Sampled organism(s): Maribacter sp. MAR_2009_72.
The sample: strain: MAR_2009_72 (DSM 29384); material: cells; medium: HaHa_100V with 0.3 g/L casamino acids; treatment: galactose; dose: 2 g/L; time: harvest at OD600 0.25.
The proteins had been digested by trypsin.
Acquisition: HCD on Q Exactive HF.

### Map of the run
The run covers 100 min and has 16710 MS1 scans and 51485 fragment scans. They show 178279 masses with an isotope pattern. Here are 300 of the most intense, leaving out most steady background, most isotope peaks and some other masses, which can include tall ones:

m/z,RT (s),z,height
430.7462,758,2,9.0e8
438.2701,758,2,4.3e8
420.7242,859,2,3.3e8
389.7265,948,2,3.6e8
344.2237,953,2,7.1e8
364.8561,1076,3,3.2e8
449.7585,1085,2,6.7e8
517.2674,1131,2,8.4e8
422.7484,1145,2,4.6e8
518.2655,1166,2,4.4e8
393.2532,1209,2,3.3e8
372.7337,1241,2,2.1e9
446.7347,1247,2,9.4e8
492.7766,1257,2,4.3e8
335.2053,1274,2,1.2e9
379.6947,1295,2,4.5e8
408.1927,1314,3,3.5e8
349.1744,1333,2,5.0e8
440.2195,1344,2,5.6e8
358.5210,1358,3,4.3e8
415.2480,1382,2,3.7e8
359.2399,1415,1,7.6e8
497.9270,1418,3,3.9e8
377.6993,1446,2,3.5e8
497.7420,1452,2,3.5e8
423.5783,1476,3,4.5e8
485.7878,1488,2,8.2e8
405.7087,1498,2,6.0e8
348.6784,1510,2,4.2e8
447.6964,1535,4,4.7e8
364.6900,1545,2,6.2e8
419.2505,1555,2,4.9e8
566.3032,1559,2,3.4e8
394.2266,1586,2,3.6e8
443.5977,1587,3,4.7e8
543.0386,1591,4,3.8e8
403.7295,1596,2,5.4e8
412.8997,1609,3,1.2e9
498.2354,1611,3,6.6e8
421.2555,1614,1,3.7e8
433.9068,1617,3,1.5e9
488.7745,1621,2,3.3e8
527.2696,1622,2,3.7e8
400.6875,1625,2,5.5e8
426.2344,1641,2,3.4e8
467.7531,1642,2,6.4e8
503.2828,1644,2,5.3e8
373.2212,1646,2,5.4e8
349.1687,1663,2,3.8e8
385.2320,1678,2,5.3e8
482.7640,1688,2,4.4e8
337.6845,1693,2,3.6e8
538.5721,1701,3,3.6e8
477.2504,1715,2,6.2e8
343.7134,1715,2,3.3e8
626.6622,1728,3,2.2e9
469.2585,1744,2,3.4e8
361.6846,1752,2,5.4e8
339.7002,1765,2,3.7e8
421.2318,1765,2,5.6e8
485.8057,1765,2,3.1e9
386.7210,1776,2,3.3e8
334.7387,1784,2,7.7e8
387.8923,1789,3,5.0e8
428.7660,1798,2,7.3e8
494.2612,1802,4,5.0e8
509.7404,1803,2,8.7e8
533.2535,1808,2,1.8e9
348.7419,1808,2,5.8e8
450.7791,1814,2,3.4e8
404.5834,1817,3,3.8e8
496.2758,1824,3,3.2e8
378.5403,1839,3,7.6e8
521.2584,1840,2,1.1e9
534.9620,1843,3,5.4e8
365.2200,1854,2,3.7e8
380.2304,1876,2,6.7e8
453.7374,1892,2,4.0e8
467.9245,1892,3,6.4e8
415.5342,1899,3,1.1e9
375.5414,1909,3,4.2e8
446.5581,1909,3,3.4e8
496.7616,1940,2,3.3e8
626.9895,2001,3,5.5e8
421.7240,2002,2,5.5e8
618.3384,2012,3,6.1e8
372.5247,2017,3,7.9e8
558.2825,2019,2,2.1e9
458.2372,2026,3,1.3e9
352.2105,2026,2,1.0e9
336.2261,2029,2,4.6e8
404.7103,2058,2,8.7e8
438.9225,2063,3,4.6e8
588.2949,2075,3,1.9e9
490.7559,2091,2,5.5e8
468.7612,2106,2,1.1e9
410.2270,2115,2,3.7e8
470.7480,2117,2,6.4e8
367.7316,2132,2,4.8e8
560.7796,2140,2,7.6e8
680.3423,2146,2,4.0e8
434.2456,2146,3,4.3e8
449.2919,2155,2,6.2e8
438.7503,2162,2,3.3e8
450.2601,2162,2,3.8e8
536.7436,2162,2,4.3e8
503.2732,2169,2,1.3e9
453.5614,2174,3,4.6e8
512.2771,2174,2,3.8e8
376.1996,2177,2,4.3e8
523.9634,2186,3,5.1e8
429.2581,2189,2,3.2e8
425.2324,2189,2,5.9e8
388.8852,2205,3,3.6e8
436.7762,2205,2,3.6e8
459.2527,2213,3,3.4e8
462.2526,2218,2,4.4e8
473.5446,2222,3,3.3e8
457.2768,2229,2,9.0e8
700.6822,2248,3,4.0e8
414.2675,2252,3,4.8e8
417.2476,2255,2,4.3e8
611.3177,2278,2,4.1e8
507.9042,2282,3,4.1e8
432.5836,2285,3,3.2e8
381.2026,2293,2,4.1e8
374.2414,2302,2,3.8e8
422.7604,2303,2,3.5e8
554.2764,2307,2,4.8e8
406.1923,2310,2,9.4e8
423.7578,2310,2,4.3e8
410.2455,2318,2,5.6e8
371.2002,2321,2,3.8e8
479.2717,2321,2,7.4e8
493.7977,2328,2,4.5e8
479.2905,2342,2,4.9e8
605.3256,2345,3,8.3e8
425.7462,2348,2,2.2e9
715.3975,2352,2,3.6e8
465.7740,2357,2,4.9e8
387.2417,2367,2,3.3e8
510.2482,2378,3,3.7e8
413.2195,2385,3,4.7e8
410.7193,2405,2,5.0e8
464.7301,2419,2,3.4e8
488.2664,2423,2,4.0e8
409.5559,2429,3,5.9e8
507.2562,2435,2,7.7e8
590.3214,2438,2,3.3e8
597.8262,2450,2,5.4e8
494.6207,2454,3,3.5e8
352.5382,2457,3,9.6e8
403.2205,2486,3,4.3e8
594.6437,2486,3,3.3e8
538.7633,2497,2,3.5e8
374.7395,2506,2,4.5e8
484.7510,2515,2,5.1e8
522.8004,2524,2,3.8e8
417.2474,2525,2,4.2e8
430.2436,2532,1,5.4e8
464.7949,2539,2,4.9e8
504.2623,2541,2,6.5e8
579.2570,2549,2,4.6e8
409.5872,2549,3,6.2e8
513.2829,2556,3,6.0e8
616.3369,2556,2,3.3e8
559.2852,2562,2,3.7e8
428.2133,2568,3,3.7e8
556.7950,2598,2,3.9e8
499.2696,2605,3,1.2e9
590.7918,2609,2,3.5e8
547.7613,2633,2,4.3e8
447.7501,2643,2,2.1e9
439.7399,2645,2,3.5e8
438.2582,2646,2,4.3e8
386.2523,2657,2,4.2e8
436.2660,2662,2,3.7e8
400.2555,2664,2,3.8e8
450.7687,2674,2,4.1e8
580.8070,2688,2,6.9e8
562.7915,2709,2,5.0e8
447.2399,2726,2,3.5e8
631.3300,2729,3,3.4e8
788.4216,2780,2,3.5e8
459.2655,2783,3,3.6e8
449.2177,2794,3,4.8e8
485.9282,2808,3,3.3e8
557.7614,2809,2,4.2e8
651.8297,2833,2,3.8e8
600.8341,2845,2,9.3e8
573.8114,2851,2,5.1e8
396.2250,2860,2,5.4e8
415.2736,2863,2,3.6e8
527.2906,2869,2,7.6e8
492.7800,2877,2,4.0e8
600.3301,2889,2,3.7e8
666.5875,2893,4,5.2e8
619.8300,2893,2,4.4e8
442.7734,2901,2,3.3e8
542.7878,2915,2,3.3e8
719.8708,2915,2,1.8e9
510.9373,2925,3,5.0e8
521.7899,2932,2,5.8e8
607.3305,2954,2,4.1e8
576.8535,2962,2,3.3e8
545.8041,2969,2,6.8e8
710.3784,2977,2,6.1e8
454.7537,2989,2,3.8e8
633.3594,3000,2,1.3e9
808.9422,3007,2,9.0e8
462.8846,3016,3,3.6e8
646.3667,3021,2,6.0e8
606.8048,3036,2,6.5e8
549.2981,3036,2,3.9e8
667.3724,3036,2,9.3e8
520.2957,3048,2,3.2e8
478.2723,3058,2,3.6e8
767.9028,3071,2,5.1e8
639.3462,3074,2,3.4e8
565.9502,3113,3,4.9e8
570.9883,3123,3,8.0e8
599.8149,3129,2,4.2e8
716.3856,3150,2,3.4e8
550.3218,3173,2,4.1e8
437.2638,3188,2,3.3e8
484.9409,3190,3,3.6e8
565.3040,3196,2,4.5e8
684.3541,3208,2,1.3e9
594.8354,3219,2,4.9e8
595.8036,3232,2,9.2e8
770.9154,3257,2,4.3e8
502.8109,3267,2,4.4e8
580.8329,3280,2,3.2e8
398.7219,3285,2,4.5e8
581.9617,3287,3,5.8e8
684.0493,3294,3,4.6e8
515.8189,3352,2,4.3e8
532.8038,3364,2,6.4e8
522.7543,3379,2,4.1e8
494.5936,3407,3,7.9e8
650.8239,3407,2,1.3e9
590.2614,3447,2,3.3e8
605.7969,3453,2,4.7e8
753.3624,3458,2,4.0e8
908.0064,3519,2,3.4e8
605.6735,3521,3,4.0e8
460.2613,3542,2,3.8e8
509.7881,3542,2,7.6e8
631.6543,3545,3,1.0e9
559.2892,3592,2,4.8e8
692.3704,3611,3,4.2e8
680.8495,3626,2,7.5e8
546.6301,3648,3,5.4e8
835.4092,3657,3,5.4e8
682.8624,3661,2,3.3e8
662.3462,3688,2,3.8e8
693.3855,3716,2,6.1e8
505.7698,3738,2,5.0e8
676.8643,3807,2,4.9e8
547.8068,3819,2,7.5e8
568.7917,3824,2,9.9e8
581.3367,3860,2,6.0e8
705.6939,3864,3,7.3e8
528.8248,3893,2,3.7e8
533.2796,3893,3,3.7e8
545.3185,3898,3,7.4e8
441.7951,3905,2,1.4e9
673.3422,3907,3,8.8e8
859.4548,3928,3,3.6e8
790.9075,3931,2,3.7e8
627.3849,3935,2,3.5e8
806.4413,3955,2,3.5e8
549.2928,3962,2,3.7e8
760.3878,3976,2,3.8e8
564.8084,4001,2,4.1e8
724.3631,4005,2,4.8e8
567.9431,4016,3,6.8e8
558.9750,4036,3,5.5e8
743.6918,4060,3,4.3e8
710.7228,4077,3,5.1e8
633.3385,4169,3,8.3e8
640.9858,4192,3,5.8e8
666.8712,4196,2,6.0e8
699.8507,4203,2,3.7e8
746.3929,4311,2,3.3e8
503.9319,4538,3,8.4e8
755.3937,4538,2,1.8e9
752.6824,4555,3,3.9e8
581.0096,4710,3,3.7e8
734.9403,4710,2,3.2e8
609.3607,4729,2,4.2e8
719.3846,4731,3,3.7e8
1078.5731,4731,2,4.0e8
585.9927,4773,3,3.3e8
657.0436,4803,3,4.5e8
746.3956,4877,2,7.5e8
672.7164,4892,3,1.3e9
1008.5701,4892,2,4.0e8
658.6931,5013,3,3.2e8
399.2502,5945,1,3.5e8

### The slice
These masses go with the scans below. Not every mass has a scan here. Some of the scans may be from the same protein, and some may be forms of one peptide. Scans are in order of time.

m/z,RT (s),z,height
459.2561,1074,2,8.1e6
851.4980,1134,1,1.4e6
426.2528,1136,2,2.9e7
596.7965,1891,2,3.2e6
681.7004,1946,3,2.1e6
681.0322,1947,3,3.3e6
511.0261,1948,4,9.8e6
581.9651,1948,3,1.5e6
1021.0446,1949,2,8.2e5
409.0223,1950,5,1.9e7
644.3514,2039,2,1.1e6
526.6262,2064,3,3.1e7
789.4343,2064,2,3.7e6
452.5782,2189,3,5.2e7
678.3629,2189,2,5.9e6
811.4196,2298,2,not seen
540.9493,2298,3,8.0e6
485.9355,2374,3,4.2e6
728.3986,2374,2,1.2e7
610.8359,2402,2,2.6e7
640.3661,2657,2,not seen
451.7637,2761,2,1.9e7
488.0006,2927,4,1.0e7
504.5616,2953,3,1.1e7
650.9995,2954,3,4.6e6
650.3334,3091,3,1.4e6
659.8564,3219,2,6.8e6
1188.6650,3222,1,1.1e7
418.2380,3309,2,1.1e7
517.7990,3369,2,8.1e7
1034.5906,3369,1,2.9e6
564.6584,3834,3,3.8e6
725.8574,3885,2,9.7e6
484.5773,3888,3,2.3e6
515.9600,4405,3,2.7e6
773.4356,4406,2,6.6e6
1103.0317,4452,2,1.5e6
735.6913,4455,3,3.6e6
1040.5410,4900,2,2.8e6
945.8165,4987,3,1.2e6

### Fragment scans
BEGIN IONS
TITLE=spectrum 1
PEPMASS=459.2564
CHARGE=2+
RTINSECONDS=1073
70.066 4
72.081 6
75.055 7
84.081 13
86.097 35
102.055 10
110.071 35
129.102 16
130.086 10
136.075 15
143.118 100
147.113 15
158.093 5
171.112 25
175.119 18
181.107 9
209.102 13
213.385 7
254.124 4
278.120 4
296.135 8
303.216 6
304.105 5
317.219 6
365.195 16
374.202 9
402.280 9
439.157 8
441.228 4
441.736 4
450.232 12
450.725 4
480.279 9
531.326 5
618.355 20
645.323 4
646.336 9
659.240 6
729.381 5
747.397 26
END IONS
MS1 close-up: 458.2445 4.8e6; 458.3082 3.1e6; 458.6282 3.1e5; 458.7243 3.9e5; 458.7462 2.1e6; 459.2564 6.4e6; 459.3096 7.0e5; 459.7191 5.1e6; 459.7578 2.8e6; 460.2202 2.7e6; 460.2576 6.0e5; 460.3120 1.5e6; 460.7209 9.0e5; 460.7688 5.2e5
Identified fragments:
175.119 → y1
303.216 → y2
402.280 → y3
531.326 → y4
618.355 → y5
747.397 → y6
374.202 → y6^2+
171.112 → b2
158.093 → y1-17
729.381 → y6-18
365.195 → y6-18^2+
143.118 → a2
72.081 → imm V
84.081 → imm K-17
86.097 → imm L/I
102.055 → imm E
Likeliest peptide: GIESEVKR (prob. 0.99)
Probable second peptide in the scan: HADDYGIK [z=2] - y1 147.113, b2 209.102, y3 317.219, b4 439.157, y4 480.279, b6 659.240

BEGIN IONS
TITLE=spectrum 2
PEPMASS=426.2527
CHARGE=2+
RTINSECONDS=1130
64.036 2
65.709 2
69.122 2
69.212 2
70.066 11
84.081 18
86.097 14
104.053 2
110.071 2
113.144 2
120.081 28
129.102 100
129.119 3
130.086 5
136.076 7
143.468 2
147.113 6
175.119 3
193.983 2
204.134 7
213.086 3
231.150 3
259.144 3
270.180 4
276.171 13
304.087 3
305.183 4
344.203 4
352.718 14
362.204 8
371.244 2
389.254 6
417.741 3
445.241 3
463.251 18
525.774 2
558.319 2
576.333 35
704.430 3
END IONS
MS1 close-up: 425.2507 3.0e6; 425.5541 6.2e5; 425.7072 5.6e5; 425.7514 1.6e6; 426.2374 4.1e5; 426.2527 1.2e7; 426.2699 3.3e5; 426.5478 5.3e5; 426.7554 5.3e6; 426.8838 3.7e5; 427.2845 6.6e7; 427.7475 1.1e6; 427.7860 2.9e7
Identified fragments:
147.113 → y1
204.134 → y2
305.183 → y3
362.204 → y4
463.251 → y5
576.333 → y6
704.430 → y7
352.718 → y7^2+
276.171 → b2
389.254 → b3
129.102 → y1-18
130.086 → y1-17
445.241 → y5-18
558.319 → y6-18
344.203 → y7-17^2+
259.144 → b2-17
371.244 → b3-18
417.741 → p-17^2+
84.081 → imm K-17
86.097 → imm L/I
120.081 → imm F
Likeliest peptide: FKLTGTGK (prob. 0.99)
From: Large ribosomal subunit protein bL35 (rpmI, A0A1H4PXS1, Maribacter dokdonensis)

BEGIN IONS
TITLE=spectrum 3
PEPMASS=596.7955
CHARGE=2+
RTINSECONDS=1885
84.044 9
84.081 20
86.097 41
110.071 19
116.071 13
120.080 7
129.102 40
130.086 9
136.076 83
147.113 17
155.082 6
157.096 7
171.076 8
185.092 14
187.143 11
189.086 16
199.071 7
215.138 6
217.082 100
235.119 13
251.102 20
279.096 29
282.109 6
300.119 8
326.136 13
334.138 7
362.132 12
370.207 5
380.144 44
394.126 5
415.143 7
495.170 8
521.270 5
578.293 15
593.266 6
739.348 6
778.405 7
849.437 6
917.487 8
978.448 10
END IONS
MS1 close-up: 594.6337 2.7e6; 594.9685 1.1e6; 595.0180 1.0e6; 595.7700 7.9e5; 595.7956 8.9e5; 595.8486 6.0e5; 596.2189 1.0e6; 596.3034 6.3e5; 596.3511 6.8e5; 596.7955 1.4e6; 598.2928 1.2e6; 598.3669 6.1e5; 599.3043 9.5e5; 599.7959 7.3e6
Identified fragments:
147.113 → y1
978.448 → y10
215.138 → b2
129.102 → y1-18
130.086 → y1-17
187.143 → a2
84.081 → imm K-17
86.097 → imm L/I
Likeliest peptide: ITSSDGLGMSPK (prob. 0.60)
From: Probable dual-specificity RNA methyltransferase RlmN (rlmN, A0A1H4JH68, Maribacter dokdonensis), if the peptide is right

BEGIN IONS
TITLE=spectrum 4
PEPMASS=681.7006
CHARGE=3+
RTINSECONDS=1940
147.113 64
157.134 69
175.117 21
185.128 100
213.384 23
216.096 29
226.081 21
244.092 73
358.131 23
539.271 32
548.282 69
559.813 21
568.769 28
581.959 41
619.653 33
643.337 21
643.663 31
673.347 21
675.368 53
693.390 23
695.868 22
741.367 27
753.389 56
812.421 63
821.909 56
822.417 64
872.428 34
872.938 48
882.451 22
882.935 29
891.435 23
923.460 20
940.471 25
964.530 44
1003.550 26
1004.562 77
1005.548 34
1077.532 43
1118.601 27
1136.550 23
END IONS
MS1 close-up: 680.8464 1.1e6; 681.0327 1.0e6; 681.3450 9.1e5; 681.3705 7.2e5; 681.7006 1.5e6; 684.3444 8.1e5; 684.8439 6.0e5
Identified fragments:
147.113 → y1
675.368 → y6
812.421 → y7
940.471 → y8
1077.532 → y9
539.271 → y9^2+
695.868 → y12^2+
753.389 → y13^2+
821.909 → y14^2+
872.428 → y15^2+
581.959 → y15^3+
619.653 → y16^3+
185.128 → b2
964.530 → b9
741.367 → b13^2+
891.435 → b16^2+
923.460 → y8-17
882.451 → b16-18^2+
882.935 → b16-17^2+
157.134 → a2
822.417 → y14^2+ isotope
Likeliest peptide: LALTHDTLVHQHDVNSIK at M+2 (prob. 0.99)
From: Large ribosomal subunit protein bL35 (rpmI, A0A1H4PXS1, Maribacter dokdonensis)

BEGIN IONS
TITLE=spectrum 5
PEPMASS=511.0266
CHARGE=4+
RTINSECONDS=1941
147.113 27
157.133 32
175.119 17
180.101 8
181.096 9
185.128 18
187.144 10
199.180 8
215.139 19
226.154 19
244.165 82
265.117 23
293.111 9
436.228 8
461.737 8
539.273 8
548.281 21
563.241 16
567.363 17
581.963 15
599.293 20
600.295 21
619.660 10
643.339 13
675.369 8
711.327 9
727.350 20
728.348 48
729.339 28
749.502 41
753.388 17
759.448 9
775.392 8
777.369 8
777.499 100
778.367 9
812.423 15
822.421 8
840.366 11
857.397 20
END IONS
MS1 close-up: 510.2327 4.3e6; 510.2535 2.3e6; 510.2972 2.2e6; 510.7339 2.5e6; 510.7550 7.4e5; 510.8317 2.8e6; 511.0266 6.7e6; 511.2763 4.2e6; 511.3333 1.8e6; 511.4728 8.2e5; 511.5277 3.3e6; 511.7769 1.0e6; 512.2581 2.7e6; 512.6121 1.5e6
Identified fragments:
147.113 → y1
675.369 → y6
812.423 → y7
539.273 → y9^2+
753.388 → y13^2+
548.281 → y14^3+
581.963 → y15^3+
619.660 → y16^3+
643.339 → y17^3+
185.128 → b2
461.737 → y8-18^2+
157.133 → a2
Likeliest peptide: LALTHDTLVHQHDVNSIK (prob. 0.99)
From: Large ribosomal subunit protein bL35 (rpmI, A0A1H4PXS1, Maribacter dokdonensis)

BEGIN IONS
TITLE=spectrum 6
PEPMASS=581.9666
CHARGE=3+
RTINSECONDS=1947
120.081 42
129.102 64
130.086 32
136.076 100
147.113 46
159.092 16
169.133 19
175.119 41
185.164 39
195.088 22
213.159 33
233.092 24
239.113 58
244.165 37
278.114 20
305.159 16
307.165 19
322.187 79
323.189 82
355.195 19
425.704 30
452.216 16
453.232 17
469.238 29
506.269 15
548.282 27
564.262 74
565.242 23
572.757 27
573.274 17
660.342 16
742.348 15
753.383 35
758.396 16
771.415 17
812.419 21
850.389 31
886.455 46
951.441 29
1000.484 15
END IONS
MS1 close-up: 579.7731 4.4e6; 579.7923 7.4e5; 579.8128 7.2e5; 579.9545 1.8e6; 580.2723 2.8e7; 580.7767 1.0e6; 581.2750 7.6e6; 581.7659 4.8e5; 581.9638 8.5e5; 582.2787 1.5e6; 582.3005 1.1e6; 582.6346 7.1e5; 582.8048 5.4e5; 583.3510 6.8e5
Against scan 5, the neutral mass is about 297.20 Da lighter. The two peak together, so the shorter may have broken off the longer in the ion source. Shared peaks include scan 5's y1, y7, y13^2+ and y14^3+.
Identified fragments:
147.113 → y1
812.419 → y7
753.383 → y13^2+
548.282 → y14^3+
239.113 → b2
129.102 → y1-18
130.086 → y1-17
Likeliest peptide: THDTLVHQHDVNSIK (prob. 0.60)
From: Large ribosomal subunit protein bL35 (rpmI, A0A1H4PXS1, Maribacter dokdonensis), if the peptide is right

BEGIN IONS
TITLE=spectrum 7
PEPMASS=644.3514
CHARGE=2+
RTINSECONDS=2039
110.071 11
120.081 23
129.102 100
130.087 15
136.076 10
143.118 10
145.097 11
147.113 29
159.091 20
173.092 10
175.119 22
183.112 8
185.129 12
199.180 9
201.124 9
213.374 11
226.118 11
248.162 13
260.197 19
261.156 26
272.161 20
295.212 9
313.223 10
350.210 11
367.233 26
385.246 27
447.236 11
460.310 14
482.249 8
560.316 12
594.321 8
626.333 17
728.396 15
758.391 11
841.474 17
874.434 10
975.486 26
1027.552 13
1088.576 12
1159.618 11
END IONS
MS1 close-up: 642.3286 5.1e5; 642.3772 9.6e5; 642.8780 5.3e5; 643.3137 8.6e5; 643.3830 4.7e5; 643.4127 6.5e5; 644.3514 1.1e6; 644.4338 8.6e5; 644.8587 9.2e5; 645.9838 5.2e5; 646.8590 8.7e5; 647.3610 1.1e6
Identified fragments:
147.113 → y1
261.156 → y2
447.236 → y3
560.316 → y4
874.434 → y7
975.486 → y8
1088.576 → y9
1159.618 → y10
313.223 → b3
728.396 → b7
841.474 → b8
1027.552 → b9
129.102 → y1-18
130.087 → y1-17
183.112 → b2-17
295.212 → b3-18
159.091 → imm W
Likeliest peptide: KAITQADIWNK (prob. 0.90)

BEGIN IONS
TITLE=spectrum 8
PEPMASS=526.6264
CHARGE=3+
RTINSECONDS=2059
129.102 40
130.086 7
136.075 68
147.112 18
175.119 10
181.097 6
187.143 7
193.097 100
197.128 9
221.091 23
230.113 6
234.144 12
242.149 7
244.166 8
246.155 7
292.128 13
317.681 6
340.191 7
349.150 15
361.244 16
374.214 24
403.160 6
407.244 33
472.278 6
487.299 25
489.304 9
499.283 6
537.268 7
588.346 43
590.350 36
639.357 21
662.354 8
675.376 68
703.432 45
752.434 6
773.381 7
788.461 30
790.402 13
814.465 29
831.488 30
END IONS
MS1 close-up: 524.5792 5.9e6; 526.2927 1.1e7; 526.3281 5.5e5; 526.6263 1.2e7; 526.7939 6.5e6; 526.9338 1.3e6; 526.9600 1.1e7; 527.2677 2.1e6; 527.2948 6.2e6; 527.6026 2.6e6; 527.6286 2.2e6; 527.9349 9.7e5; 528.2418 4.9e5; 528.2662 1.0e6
Identified fragments:
175.119 → y1
246.155 → y2
374.214 → y3
487.299 → y4
588.346 → y5
675.376 → y6
788.461 → y7
499.283 → b4
662.354 → b5
790.402 → b6
773.381 → b6-17
136.075 → imm Y
Likeliest peptide: LKEQYQLSTLQAR (prob. 0.99)
From: Outer membrane protein TolC (SAMN05192540_0611, A0A1H4JXA3, Maribacter dokdonensis)
Probable second peptide in the scan: GYQLTQTIK [z=2] - y1 147.112, b2 221.091, b3 349.150, y3 361.244, y4 489.304, y5 590.350, y6 703.432, y7 831.488

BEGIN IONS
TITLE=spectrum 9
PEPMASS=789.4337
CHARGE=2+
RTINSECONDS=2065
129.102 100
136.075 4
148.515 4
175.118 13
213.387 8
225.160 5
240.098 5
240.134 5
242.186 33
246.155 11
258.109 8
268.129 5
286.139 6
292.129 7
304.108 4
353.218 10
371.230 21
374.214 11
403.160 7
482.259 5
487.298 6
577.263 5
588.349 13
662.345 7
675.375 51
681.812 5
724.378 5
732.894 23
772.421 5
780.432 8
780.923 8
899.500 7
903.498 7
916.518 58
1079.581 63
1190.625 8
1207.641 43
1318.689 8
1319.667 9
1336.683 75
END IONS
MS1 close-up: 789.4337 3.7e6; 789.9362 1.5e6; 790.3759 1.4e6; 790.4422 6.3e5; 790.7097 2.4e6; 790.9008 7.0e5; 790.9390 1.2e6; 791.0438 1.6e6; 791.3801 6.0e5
Same neutral mass as scan 8, in a different charge state and at about the same time. Recurring here: scan 8's b5, y1, y2, y3, y4, y5 and y6.
Identified fragments:
175.118 → y1
246.155 → y2
374.214 → y3
487.298 → y4
588.349 → y5
675.375 → y6
916.518 → y8
1079.581 → y9
1207.641 → y10
1336.683 → y11
732.894 → y12^2+
242.186 → b2
371.230 → b3
662.345 → b5
903.498 → b7
899.500 → y8-17
1190.625 → y10-17
1319.667 → y11-17
724.378 → y12-17^2+
225.160 → b2-17
353.218 → b3-18
482.259 → b4-17
780.432 → p-18^2+
780.923 → p-17^2+
240.098 → EQ-18 internal
258.109 → EQ internal
292.129 → QY internal
136.075 → imm Y
Likeliest peptide: LKEQYQLSTLQAR (prob. 0.99)
From: Outer membrane protein TolC (SAMN05192540_0611, A0A1H4JXA3, Maribacter dokdonensis)

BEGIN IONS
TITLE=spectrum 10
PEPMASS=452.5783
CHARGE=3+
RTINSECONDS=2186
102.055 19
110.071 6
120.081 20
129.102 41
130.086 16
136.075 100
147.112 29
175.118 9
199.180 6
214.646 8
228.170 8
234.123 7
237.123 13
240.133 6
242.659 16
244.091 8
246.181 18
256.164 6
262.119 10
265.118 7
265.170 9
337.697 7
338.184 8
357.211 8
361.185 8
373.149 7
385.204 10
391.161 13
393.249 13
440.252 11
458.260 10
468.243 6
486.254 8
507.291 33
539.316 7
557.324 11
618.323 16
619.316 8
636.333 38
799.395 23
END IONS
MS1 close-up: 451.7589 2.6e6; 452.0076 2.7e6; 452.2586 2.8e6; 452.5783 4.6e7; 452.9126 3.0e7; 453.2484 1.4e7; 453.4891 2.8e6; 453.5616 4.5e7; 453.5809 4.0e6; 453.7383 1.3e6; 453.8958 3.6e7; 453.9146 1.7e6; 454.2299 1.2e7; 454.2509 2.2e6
Identified fragments:
147.112 → y1
246.181 → y2
393.249 → y3
507.291 → y4
636.333 → y5
799.395 → y6
228.170 → b2
357.211 → b3
557.324 → b5
129.102 → y1-18
130.086 → y1-17
618.323 → y5-18
539.316 → b5-18
234.123 → NF-28 internal
237.123 → TY-28 internal
244.091 → EN internal
262.119 → NF internal
265.118 → TY internal
361.185 → NFV internal
373.149 → ENF-18 internal
391.161 → ENF internal
458.260 → KEVT internal
102.055 → imm E
120.081 → imm F
136.075 → imm Y
Likeliest peptide: VKEVTYENFVK (prob. 0.98)

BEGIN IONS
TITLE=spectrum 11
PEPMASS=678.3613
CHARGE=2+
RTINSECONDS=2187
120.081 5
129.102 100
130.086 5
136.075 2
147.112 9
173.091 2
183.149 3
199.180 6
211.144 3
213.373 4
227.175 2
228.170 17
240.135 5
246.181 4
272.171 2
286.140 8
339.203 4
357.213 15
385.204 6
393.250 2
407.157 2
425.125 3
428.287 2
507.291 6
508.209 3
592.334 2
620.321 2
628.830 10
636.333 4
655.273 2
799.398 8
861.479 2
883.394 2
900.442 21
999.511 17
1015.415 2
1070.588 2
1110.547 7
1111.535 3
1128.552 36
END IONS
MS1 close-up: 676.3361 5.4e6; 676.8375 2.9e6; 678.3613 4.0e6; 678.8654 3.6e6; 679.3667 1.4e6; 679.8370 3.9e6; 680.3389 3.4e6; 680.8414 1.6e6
The same neutral mass as scan 10, in a different charge state and at about the same time. Shared peaks include that scan's b2, b3, y1, y2, y3, y4, y5 and y6.
Identified fragments:
147.112 → y1
246.181 → y2
393.250 → y3
507.291 → y4
636.333 → y5
799.398 → y6
900.442 → y7
999.511 → y8
1128.552 → y9
628.830 → y10^2+
228.170 → b2
357.213 → b3
1110.547 → b9
129.102 → y1-18
130.086 → y1-17
1111.535 → y9-17
620.321 → y10-17^2+
211.144 → b2-17
339.203 → b3-18
407.157 → YEN internal
120.081 → imm F
136.075 → imm Y
Likeliest peptide: VKEVTYENFVK (prob. 0.99)

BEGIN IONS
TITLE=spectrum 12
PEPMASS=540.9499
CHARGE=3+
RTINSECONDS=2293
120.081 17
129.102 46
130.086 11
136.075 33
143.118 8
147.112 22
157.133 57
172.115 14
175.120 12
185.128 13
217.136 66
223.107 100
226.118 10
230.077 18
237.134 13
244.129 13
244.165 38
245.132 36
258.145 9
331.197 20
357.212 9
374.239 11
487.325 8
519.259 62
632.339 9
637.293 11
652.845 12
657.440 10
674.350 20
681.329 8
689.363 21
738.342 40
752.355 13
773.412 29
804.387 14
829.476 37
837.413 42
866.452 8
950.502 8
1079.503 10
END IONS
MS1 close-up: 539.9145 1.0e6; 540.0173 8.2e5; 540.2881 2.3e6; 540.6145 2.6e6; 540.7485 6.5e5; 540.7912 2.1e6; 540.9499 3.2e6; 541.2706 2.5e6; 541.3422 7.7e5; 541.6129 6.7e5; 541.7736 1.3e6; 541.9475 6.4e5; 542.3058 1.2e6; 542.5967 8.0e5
Identified fragments:
147.112 → y1
244.165 → y2
331.197 → y3
519.259 → y5
632.339 → y6
689.363 → y7
804.387 → y8
1079.503 → y11
185.128 → b2
129.102 → y1-18
130.086 → y1-17
223.107 → y4-17^2+
157.133 → a2
244.129 → DK internal
357.212 → IDK internal
Likeliest peptide: AIDKITSSDGLGMSPK at M+1 (prob. 0.99)
From: Probable dual-specificity RNA methyltransferase RlmN (rlmN, A0A1H4JH68, Maribacter dokdonensis)

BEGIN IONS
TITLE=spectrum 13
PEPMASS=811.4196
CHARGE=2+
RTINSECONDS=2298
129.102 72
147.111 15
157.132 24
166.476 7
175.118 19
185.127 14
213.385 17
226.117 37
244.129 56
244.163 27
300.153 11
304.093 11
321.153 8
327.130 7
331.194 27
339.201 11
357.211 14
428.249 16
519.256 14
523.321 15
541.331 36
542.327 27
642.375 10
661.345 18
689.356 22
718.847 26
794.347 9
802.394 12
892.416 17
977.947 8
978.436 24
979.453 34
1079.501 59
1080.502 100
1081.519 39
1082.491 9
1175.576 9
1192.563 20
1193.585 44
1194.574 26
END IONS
Identified fragments:
147.111 → y1
244.163 → y2
331.194 → y3
519.256 → y5
689.356 → y7
978.436 → y10
1079.501 → y11
1192.563 → y12
185.127 → b2
300.153 → b3
428.249 → b4
541.331 → b5
642.375 → b6
129.102 → y1-18
1175.576 → y12-17
523.321 → b5-18
157.132 → a2
357.211 → IDK internal
1080.502 → y11 isotope
Likeliest peptide: AIDKITSSDGLGMSPK at M+2 (prob. 0.99)
From: Probable dual-specificity RNA methyltransferase RlmN (rlmN, A0A1H4JH68, Maribacter dokdonensis)

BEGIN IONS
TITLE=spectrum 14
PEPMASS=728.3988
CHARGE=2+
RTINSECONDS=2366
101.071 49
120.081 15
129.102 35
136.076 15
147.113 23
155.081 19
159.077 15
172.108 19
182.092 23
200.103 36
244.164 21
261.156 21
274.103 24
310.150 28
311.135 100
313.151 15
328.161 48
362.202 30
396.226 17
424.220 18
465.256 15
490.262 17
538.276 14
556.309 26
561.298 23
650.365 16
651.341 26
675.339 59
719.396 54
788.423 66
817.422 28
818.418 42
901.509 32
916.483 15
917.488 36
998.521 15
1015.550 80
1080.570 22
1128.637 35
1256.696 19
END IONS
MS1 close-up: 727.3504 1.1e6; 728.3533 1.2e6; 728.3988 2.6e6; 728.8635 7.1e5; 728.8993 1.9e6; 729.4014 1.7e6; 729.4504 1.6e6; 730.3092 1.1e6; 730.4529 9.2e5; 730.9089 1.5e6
Identified fragments:
147.113 → y1
261.156 → y2
362.202 → y3
490.262 → y4
561.298 → y5
675.339 → y6
788.423 → y7
901.509 → y8
1015.550 → y9
1128.637 → y10
1256.696 → y11
200.103 → b2
328.161 → b3
129.102 → y1-18
998.521 → y9-17
556.309 → y10-17^2+
182.092 → b2-18
310.150 → b3-18
311.135 → b3-17
424.220 → b4-17
650.365 → b6-18
651.341 → b6-17
101.071 → a1
172.108 → a2
719.396 → p-18^2+
Likeliest peptide: QAQINLLNAQTNK (prob. 0.99)
From: Outer membrane protein TolC (SAMN05192540_0611, A0A1H4JXA3, Maribacter dokdonensis)

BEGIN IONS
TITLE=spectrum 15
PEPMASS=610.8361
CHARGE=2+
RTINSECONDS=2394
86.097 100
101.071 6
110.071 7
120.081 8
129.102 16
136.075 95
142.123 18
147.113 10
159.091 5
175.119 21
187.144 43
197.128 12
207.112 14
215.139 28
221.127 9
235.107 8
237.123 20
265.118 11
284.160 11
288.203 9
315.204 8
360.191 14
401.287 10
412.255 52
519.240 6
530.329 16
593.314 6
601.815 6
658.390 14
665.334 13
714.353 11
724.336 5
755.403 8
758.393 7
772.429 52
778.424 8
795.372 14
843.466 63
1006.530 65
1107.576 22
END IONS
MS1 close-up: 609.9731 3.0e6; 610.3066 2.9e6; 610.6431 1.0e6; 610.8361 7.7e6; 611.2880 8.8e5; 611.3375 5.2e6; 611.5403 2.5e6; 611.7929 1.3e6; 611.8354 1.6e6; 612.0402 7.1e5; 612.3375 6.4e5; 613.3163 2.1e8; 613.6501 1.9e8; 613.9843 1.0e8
Identified fragments:
175.119 → y1
288.203 → y2
401.287 → y3
530.329 → y4
658.390 → y5
772.429 → y6
843.466 → y7
1006.530 → y8
1107.576 → y9
215.139 → b2
755.403 → y6-17
197.128 → b2-18
360.191 → b3-18
187.144 → a2
207.112 → YA-28 internal
235.107 → YA internal
237.123 → TY-28 internal
265.118 → TY internal
86.097 → imm L/I
101.071 → imm Q
136.075 → imm Y
Likeliest peptide: ITYANQELLR (prob. 0.99)
From: a variant or close relative of Outer membrane protein TolC (SAMN05192540_0611, A0A1H4JXA3, Maribacter dokdonensis)
Probable second peptide in the scan: AGTTHQAGALYDMVPPAK [z=3] - y1 147.113, y3 315.204, y4 412.255, b8 724.336, b9 795.372

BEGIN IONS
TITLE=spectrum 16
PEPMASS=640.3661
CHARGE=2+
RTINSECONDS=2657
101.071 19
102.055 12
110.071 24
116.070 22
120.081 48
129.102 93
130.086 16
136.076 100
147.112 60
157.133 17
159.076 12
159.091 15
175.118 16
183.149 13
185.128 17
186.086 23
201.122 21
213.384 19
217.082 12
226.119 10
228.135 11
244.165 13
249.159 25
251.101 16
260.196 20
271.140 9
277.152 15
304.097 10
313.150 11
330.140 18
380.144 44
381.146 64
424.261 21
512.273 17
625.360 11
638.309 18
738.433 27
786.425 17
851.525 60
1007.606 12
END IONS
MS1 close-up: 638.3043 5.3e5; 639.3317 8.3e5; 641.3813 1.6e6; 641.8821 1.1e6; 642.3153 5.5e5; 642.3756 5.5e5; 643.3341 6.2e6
Identified fragments:
147.112 → y1
512.273 → y4
625.360 → y5
738.433 → y6
851.525 → y7
1007.606 → y9
159.076 → b2
330.140 → b4
129.102 → y1-18
130.086 → y1-17
271.140 → NGV internal
136.076 → imm Y
Likeliest peptide: ASNGVIIITTYK (prob. 0.99)

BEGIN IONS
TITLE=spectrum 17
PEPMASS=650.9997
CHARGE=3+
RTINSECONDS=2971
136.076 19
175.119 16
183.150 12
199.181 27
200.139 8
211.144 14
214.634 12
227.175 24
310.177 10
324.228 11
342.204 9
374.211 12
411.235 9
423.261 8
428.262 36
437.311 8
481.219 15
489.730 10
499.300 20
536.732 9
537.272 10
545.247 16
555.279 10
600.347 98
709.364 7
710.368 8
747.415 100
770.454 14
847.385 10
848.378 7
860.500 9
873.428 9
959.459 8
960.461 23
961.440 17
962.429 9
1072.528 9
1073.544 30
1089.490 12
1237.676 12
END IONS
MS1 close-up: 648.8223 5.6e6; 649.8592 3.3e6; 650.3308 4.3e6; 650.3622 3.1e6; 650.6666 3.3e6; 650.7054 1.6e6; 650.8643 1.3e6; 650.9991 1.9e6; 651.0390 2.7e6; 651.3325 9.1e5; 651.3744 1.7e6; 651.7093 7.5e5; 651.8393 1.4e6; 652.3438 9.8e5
Identified fragments:
175.119 → y1
747.415 → y6
374.211 → y6^2+
860.500 → y7
555.279 → b4
847.385 → b6
481.219 → b7^2+
1089.490 → b8
545.247 → b8^2+
536.732 → b8-17^2+
324.228 → LPI internal
136.076 → imm Y
Likeliest peptide: RHFNYENQLPIQFSR at M+2 (prob. 0.99)

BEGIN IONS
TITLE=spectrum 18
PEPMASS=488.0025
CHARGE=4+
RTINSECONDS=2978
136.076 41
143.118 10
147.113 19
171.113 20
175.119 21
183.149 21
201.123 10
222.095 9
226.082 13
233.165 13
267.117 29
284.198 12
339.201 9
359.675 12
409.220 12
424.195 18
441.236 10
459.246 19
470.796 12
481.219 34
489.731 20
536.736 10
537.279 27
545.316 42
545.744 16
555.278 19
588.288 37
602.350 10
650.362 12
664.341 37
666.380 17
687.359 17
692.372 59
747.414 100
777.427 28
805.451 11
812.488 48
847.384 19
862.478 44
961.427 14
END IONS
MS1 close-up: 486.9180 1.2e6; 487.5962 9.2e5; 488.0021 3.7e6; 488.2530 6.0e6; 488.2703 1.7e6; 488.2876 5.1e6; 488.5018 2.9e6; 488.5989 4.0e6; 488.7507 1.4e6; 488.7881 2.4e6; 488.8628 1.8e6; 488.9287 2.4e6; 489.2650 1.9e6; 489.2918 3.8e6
Identified fragments:
175.119 → y1
409.220 → y3
537.279 → y4
650.362 → y5
747.414 → y6
441.236 → b3
555.278 → b4
359.675 → b5^2+
847.384 → b6
424.195 → b6^2+
961.427 → b7
481.219 → b7^2+
536.736 → b8-17^2+
339.201 → QLP internal
136.076 → imm Y
Likeliest peptide: RHFNYENQLPIQFSR (prob. 0.99)

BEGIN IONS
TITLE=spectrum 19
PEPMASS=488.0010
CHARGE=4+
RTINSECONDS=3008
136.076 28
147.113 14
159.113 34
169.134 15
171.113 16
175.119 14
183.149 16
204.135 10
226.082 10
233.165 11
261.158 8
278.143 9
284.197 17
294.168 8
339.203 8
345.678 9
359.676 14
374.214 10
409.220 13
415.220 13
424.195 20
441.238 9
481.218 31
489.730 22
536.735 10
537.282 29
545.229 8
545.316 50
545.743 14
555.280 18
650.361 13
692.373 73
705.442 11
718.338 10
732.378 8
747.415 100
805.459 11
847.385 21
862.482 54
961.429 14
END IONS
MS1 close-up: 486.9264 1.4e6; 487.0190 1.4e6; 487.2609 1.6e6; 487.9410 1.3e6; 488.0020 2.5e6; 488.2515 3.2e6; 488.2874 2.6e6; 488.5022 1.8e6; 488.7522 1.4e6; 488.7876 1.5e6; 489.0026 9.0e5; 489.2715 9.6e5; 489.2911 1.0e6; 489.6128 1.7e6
The same precursor as scan 18. Recurring here: scan 18's b6^2+, b7, b7^2+, y1, y3, y4, y5 and y6.
Identified fragments:
175.119 → y1
409.220 → y3
537.282 → y4
650.361 → y5
747.415 → y6
374.214 → y6^2+
294.168 → b2
441.238 → b3
555.280 → b4
278.143 → b4^2+
718.338 → b5
359.676 → b5^2+
847.385 → b6
424.195 → b6^2+
961.429 → b7
481.218 → b7^2+
536.735 → b8-17^2+
339.203 → QLP internal
136.076 → imm Y
Likeliest peptide: RHFNYENQLPIQFSR (prob. 0.99)

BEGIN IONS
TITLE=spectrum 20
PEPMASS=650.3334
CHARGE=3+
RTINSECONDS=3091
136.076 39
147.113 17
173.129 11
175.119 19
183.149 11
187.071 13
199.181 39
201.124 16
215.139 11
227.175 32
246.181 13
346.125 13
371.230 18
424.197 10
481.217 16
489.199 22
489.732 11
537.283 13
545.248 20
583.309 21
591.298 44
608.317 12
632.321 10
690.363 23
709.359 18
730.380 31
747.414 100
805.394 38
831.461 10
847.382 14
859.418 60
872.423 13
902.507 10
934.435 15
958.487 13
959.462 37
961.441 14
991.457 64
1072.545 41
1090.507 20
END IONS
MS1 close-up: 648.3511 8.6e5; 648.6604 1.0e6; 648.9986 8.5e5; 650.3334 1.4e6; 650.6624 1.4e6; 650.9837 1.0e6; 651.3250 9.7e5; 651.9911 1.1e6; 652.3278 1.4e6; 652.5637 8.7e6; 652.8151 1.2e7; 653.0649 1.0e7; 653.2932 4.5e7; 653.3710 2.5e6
Same neutral mass as scan 18, in a different charge state, but 2 min later. The peaks in common include scan 18's b6, b6^2+, b7, b7^2+, y1, y4 and y6.
Identified fragments:
175.119 → y1
537.283 → y4
747.414 → y6
847.382 → b6
424.197 → b6^2+
961.441 → b7
481.217 → b7^2+
545.248 → b8^2+
730.380 → y6-17
136.076 → imm Y
Likeliest peptide: RHFNYENQLPIQFSR (prob. 0.90)

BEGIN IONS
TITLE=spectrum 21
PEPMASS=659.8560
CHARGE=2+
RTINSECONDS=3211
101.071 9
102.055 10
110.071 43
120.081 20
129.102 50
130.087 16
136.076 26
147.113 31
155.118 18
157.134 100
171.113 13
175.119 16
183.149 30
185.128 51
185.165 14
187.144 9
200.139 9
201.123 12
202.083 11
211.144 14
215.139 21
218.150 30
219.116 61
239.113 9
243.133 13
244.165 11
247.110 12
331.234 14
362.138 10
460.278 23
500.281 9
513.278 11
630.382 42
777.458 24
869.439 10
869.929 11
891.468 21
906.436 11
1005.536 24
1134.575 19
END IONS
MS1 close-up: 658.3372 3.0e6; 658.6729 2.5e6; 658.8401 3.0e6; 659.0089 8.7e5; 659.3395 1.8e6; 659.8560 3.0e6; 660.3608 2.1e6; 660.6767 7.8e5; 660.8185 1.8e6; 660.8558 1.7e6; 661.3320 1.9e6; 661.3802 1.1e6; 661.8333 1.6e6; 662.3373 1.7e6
Identified fragments:
147.113 → y1
218.150 → y2
331.234 → y3
460.278 → y4
630.382 → y6
777.458 → y7
1005.536 → y9
1134.575 → y10
185.128 → b2
129.102 → y1-18
130.087 → y1-17
200.139 → y2-18
201.123 → y2-17
157.134 → a2
171.113 → GI internal
215.139 → LE-28 internal
243.133 → LE internal
102.055 → imm E
120.081 → imm F
Likeliest peptide: ALENNFGIEIAK (prob. 0.99)
From: Outer membrane protein TolC (SAMN05192540_0611, A0A1H4JXA3, Maribacter dokdonensis)

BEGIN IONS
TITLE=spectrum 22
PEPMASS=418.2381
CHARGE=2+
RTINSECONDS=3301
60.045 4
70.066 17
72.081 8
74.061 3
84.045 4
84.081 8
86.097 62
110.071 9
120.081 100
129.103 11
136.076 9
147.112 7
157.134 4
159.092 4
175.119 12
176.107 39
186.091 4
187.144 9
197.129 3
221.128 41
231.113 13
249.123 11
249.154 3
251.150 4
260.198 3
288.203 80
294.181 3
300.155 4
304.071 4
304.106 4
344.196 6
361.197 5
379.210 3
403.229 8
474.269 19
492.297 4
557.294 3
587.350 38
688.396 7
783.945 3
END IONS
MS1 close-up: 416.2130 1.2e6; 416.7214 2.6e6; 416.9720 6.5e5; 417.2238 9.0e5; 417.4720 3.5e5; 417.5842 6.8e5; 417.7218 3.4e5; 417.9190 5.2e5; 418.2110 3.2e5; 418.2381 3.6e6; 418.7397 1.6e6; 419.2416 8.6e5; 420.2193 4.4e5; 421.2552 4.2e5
Identified fragments:
175.119 → y1
288.203 → y2
403.229 → y3
474.269 → y4
587.350 → y5
294.181 → y5^2+
688.396 → y6
249.123 → b2
231.113 → b2-18
344.196 → b3-18
221.128 → a2
300.155 → LAD internal
74.061 → imm T
86.097 → imm L/I
120.081 → imm F
Likeliest peptide: FTLADLR (prob. 0.99)
From: a variant or close relative of Probable dual-specificity RNA methyltransferase RlmN (rlmN, A0A1H4JH68, Maribacter dokdonensis)

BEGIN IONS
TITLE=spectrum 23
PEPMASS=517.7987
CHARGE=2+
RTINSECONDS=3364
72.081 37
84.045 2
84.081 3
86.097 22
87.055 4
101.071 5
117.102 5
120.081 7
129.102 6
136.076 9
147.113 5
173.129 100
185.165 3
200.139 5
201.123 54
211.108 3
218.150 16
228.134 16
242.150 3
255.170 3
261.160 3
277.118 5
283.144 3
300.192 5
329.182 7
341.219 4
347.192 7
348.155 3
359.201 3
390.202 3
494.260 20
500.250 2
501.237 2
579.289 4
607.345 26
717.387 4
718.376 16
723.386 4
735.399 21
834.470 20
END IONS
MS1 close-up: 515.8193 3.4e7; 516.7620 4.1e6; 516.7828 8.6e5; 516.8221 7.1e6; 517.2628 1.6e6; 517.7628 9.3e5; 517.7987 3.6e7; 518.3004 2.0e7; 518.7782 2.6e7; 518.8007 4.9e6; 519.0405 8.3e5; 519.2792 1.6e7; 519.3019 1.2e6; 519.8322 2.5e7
Identified fragments:
147.113 → y1
218.150 → y2
347.192 → y3
494.260 → y4
607.345 → y5
735.399 → y6
834.470 → y7
201.123 → b2
300.192 → b3
129.102 → y1-18
200.139 → y2-18
329.182 → y3-18
717.387 → y6-18
718.376 → y6-17
359.201 → y6-18^2+
173.129 → a2
228.134 → VQ internal
242.150 → QI internal
261.160 → IF internal
277.118 → FE internal
341.219 → LVQ internal
348.155 → FEA internal
390.202 → IFE internal
72.081 → imm V
84.045 → imm E-18
84.081 → imm K-17
86.097 → imm L/I
101.071 → imm Q
120.081 → imm F
Likeliest peptide: SLVQIFEAK (prob. 0.99)

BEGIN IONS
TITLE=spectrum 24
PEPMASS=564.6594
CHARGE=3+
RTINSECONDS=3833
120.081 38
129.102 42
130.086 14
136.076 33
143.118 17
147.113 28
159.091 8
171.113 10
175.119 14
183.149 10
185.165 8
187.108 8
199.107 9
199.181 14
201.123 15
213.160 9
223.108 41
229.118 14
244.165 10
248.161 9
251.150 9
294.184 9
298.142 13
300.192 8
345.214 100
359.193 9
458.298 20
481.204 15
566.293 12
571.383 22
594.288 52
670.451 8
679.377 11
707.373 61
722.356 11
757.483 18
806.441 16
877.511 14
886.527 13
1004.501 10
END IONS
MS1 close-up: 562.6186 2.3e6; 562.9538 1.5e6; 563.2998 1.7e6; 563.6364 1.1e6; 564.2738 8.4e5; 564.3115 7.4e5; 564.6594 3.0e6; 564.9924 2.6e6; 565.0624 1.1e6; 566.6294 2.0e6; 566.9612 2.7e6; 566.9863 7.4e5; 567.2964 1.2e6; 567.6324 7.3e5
Identified fragments:
147.113 → y1
248.161 → y2
345.214 → y3
458.298 → y4
571.383 → y5
670.451 → y6
757.483 → y7
886.527 → y8
251.150 → b2
481.204 → b4
594.288 → b5
707.373 → b6
806.441 → b7
129.102 → y1-18
130.086 → y1-17
1004.501 → b9-18
566.293 → a5
679.377 → a6
171.113 → PT-28 internal
185.165 → IV-28 internal
187.108 → SV internal
199.107 → PT internal
201.123 → DL-28 internal
213.160 → IV internal
229.118 → DL internal
300.192 → SVL internal
Likeliest peptide: LHDDLIVESVLIPTK (prob. 0.99)
From: Probable dual-specificity RNA methyltransferase RlmN (rlmN, A0A1H4JH68, Maribacter dokdonensis)

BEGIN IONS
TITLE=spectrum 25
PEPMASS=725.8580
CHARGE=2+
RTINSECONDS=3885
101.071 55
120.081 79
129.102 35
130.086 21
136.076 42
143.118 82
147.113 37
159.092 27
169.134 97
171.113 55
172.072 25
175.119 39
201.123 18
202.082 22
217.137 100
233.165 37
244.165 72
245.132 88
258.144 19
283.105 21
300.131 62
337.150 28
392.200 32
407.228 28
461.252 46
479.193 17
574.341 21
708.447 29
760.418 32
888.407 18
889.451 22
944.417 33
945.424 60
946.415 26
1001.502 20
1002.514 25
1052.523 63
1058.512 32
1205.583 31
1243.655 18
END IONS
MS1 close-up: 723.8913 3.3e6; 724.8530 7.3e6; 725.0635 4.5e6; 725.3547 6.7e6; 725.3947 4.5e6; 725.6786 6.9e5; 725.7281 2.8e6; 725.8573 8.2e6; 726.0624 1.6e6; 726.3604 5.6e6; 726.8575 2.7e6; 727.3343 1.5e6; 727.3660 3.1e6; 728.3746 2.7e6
Identified fragments:
147.113 → y1
461.252 → y3
574.341 → y4
760.418 → y5
889.451 → y6
1052.523 → y7
172.072 → b2
300.131 → b3
129.102 → y1-18
130.086 → y1-17
258.144 → y2-17
283.105 → b3-17
479.193 → YEW internal
101.071 → imm Q
136.076 → imm Y
159.092 → imm W
Likeliest peptide: GNQVYEWLWQK (prob. 0.99)
From: Probable dual-specificity RNA methyltransferase RlmN (rlmN, A0A1H4JH68, Maribacter dokdonensis)

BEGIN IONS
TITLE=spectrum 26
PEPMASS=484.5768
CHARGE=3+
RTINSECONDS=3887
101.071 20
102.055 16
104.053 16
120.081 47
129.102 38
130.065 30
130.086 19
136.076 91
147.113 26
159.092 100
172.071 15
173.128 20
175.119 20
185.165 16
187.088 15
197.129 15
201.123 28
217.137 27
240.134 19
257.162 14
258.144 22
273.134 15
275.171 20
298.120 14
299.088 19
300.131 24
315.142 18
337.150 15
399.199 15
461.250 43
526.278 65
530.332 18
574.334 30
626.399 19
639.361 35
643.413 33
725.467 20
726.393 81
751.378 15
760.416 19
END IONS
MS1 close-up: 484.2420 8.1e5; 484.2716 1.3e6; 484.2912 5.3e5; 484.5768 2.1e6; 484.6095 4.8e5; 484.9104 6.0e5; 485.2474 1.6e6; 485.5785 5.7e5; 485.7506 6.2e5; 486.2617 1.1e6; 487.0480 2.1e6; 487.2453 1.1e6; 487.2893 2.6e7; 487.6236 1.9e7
Identified fragments:
147.113 → y1
275.171 → y2
461.250 → y3
574.334 → y4
760.416 → y5
172.071 → b2
300.131 → b3
399.199 → b4
129.102 → y1-18
130.086 → y1-17
257.162 → y2-18
258.144 → y2-17
101.071 → imm Q
102.055 → imm E
136.076 → imm Y
159.092 → imm W
Likeliest peptide: GNQVYEWLWQK at M+1 (prob. 0.99)
From: Probable dual-specificity RNA methyltransferase RlmN (rlmN, A0A1H4JH68, Maribacter dokdonensis)

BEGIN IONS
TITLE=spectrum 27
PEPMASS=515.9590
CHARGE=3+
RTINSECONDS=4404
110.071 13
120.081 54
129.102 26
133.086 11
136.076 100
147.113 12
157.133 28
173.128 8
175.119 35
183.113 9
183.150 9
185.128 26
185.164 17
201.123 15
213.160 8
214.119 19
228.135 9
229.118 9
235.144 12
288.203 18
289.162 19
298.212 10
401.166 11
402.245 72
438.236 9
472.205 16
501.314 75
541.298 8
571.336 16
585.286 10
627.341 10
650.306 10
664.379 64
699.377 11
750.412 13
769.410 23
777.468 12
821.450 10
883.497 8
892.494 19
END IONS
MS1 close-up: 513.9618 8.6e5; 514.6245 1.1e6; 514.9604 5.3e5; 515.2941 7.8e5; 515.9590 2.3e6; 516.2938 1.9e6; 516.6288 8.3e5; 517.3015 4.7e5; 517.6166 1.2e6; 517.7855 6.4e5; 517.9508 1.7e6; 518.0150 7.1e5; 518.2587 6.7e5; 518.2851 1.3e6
Identified fragments:
175.119 → y1
289.162 → y2
402.245 → y3
501.314 → y4
664.379 → y5
777.468 → y6
892.494 → y7
185.128 → b2
298.212 → b3
541.298 → b6
769.410 → b8
438.236 → y7-17^2+
157.133 → a2
185.164 → VL-28 internal
201.123 → ID-28 internal
213.160 → VL internal
228.135 → LN internal
229.118 → ID internal
401.166 → N[+0.9840]GID internal
136.076 → imm Y
Likeliest peptide: LAIAN[+0.9840]GIDLYVLNR (prob. 0.95)

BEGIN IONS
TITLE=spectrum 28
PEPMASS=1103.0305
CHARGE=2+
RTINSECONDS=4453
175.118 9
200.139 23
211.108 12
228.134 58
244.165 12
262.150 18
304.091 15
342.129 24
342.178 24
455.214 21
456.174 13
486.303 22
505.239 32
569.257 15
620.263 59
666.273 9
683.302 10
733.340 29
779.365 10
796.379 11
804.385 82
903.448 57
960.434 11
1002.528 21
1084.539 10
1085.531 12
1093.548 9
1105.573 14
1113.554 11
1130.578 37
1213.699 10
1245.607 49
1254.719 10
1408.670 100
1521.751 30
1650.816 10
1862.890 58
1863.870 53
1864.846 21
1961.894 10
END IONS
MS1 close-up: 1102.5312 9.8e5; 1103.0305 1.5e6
Identified fragments:
175.118 → y1
262.150 → y2
505.239 → y4
620.263 → y5
733.340 → y6
804.385 → y7
903.448 → y8
1002.528 → y9
1130.578 → y10
1245.607 → y11
1408.670 → y12
1521.751 → y13
1650.816 → y14
1862.890 → y16
228.134 → b2
342.178 → b3
683.302 → b6
796.379 → b7
1113.554 → y10-17
211.108 → b2-17
666.273 → b6-17
779.365 → b7-17
200.139 → a2
342.129 → PDE internal
455.214 → PDEI internal
456.174 → NPDE internal
Likeliest peptide: NLNPDEIYDQVVAIDNESR at M+1 (prob. 0.99)
From: Probable dual-specificity RNA methyltransferase RlmN (rlmN, A0A1H4JH68, Maribacter dokdonensis)

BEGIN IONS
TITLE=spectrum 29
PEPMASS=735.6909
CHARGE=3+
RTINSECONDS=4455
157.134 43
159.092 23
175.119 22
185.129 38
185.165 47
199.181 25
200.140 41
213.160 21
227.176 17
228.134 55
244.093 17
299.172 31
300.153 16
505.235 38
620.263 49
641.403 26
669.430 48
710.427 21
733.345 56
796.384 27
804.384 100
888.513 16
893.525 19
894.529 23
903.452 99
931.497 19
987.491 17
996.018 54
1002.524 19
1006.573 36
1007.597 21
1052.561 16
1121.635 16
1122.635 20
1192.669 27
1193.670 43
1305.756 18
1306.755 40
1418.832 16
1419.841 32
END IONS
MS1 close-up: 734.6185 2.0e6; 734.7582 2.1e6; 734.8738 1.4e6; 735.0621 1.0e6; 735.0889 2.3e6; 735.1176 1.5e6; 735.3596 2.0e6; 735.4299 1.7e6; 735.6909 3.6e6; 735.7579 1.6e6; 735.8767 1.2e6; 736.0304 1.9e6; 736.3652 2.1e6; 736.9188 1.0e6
Identified fragments:
175.119 → y1
505.235 → y4
620.263 → y5
733.345 → y6
804.384 → y7
903.452 → y8
1002.524 → y9
228.134 → b2
796.384 → b7
200.140 → a2
300.153 → AID internal
Likeliest peptide: NLNPDEIYDQVVAIDNESR at M+1 (prob. 0.98)
From: Probable dual-specificity RNA methyltransferase RlmN (rlmN, A0A1H4JH68, Maribacter dokdonensis)

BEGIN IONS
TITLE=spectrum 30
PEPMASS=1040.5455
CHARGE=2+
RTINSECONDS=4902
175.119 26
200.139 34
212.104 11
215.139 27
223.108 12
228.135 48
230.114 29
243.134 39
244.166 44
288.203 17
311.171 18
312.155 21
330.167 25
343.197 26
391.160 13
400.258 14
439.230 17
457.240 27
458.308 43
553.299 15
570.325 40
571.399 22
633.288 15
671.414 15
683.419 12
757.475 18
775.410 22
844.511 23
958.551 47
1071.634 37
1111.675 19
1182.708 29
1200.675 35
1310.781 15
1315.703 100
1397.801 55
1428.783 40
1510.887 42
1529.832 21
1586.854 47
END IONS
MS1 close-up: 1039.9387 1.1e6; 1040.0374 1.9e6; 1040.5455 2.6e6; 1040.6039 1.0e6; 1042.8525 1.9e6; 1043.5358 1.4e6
Identified fragments:
175.119 → y1
288.203 → y2
458.308 → y4
571.399 → y5
757.475 → y6
844.511 → y7
958.551 → y8
1071.634 → y9
1200.675 → y10
1315.703 → y11
1428.783 → y12
1529.832 → y13
1586.854 → y14
243.134 → b2
330.167 → b3
312.155 → b3-18
633.288 → b6-18
215.139 → a2
200.139 → LN-28 internal
228.135 → LN internal
Likeliest peptide: IESYGTIDELNSWLGLIR at M+1 (prob. 0.99)

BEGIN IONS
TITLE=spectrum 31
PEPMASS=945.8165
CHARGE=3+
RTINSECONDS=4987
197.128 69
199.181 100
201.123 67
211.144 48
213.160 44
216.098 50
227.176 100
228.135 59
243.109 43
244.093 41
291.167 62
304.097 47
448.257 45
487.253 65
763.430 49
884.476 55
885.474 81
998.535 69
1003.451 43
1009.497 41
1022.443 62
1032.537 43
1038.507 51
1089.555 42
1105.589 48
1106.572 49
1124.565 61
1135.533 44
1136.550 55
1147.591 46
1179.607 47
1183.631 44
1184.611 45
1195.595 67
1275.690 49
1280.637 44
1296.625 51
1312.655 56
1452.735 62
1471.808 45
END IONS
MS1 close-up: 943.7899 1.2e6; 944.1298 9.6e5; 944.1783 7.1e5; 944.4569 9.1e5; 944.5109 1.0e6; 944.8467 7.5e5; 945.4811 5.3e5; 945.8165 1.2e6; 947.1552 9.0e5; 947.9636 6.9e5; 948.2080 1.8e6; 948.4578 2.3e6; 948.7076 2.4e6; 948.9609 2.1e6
Identified fragments: nothing assigned
Likeliest peptide: no reliable match

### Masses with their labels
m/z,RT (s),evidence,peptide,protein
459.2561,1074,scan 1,GIESEVKR,-
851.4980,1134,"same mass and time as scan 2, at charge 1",FKLTGTGK,rpmI
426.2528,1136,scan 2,FKLTGTGK,rpmI
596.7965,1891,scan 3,ITSSDGLGMSPK (uncertain),"rlmN, if the peptide is right"
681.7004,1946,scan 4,LALTHDTLVHQHDVNSIK at M+2,rpmI
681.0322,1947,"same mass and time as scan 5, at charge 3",LALTHDTLVHQHDVNSIK,rpmI
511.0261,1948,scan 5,LALTHDTLVHQHDVNSIK,rpmI
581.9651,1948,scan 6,THDTLVHQHDVNSIK (uncertain),"rpmI, if the peptide is right"
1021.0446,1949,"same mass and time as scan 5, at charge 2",LALTHDTLVHQHDVNSIK,rpmI
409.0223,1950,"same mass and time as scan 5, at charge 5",LALTHDTLVHQHDVNSIK,rpmI
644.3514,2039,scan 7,KAITQADIWNK,-
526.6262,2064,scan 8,LKEQYQLSTLQAR,Outer membrane protein TolC (A0A1H4JXA3)
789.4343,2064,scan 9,LKEQYQLSTLQAR,Outer membrane protein TolC (A0A1H4JXA3)
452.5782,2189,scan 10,VKEVTYENFVK,-
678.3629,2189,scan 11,VKEVTYENFVK,-
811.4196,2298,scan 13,AIDKITSSDGLGMSPK at M+2,rlmN
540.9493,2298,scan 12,AIDKITSSDGLGMSPK at M+1,rlmN
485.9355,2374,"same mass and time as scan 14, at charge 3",QAQINLLNAQTNK,Outer membrane protein TolC (A0A1H4JXA3)
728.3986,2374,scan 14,QAQINLLNAQTNK,Outer membrane protein TolC (A0A1H4JXA3)
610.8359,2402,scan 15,ITYANQELLR,a variant or close relative of Outer membrane protein TolC (A0A1H4JXA3)
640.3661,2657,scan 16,ASNGVIIITTYK,-
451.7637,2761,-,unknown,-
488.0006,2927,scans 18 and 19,RHFNYENQLPIQFSR,-
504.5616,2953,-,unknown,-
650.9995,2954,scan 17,RHFNYENQLPIQFSR at M+2,-
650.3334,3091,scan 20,RHFNYENQLPIQFSR,-
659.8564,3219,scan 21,ALENNFGIEIAK,Outer membrane protein TolC (A0A1H4JXA3)
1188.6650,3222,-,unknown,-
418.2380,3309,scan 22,FTLADLR,a variant or close relative of rlmN
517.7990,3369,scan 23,SLVQIFEAK,-
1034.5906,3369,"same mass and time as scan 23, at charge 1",SLVQIFEAK,-
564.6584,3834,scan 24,LHDDLIVESVLIPTK,rlmN
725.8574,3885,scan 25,GNQVYEWLWQK,rlmN
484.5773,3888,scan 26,GNQVYEWLWQK at M+1,rlmN
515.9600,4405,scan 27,LAIAN[+0.9840]GIDLYVLNR,-
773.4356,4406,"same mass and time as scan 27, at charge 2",LAIAN[+0.9840]GIDLYVLNR,-
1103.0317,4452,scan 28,NLNPDEIYDQVVAIDNESR at M+1,rlmN
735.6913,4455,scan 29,NLNPDEIYDQVVAIDNESR at M+1,rlmN
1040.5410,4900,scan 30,IESYGTIDELNSWLGLIR at M+1,-
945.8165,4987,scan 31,unknown,-

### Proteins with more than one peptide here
- Scans 2, 4 and 5: 2 peptides of Large ribosomal subunit protein bL35 (rpmI, A0A1H4PXS1, Maribacter dokdonensis). These scans cover residues 14-21 and 42-59 of its 65 residues. Scan 6 may belong here too.
- Scans 8, 9, 14, 15 and 21: 4 peptides of Outer membrane protein TolC (SAMN05192540_0611, A0A1H4JXA3, Maribacter dokdonensis) or of its close relatives.
- Scans 12, 13, 22, 24, 25, 26, 28 and 29: 5 peptides of Probable dual-specificity RNA methyltransferase RlmN (rlmN, A0A1H4JH68, Maribacter dokdonensis) or of its close relatives. Scan 3 may belong here too.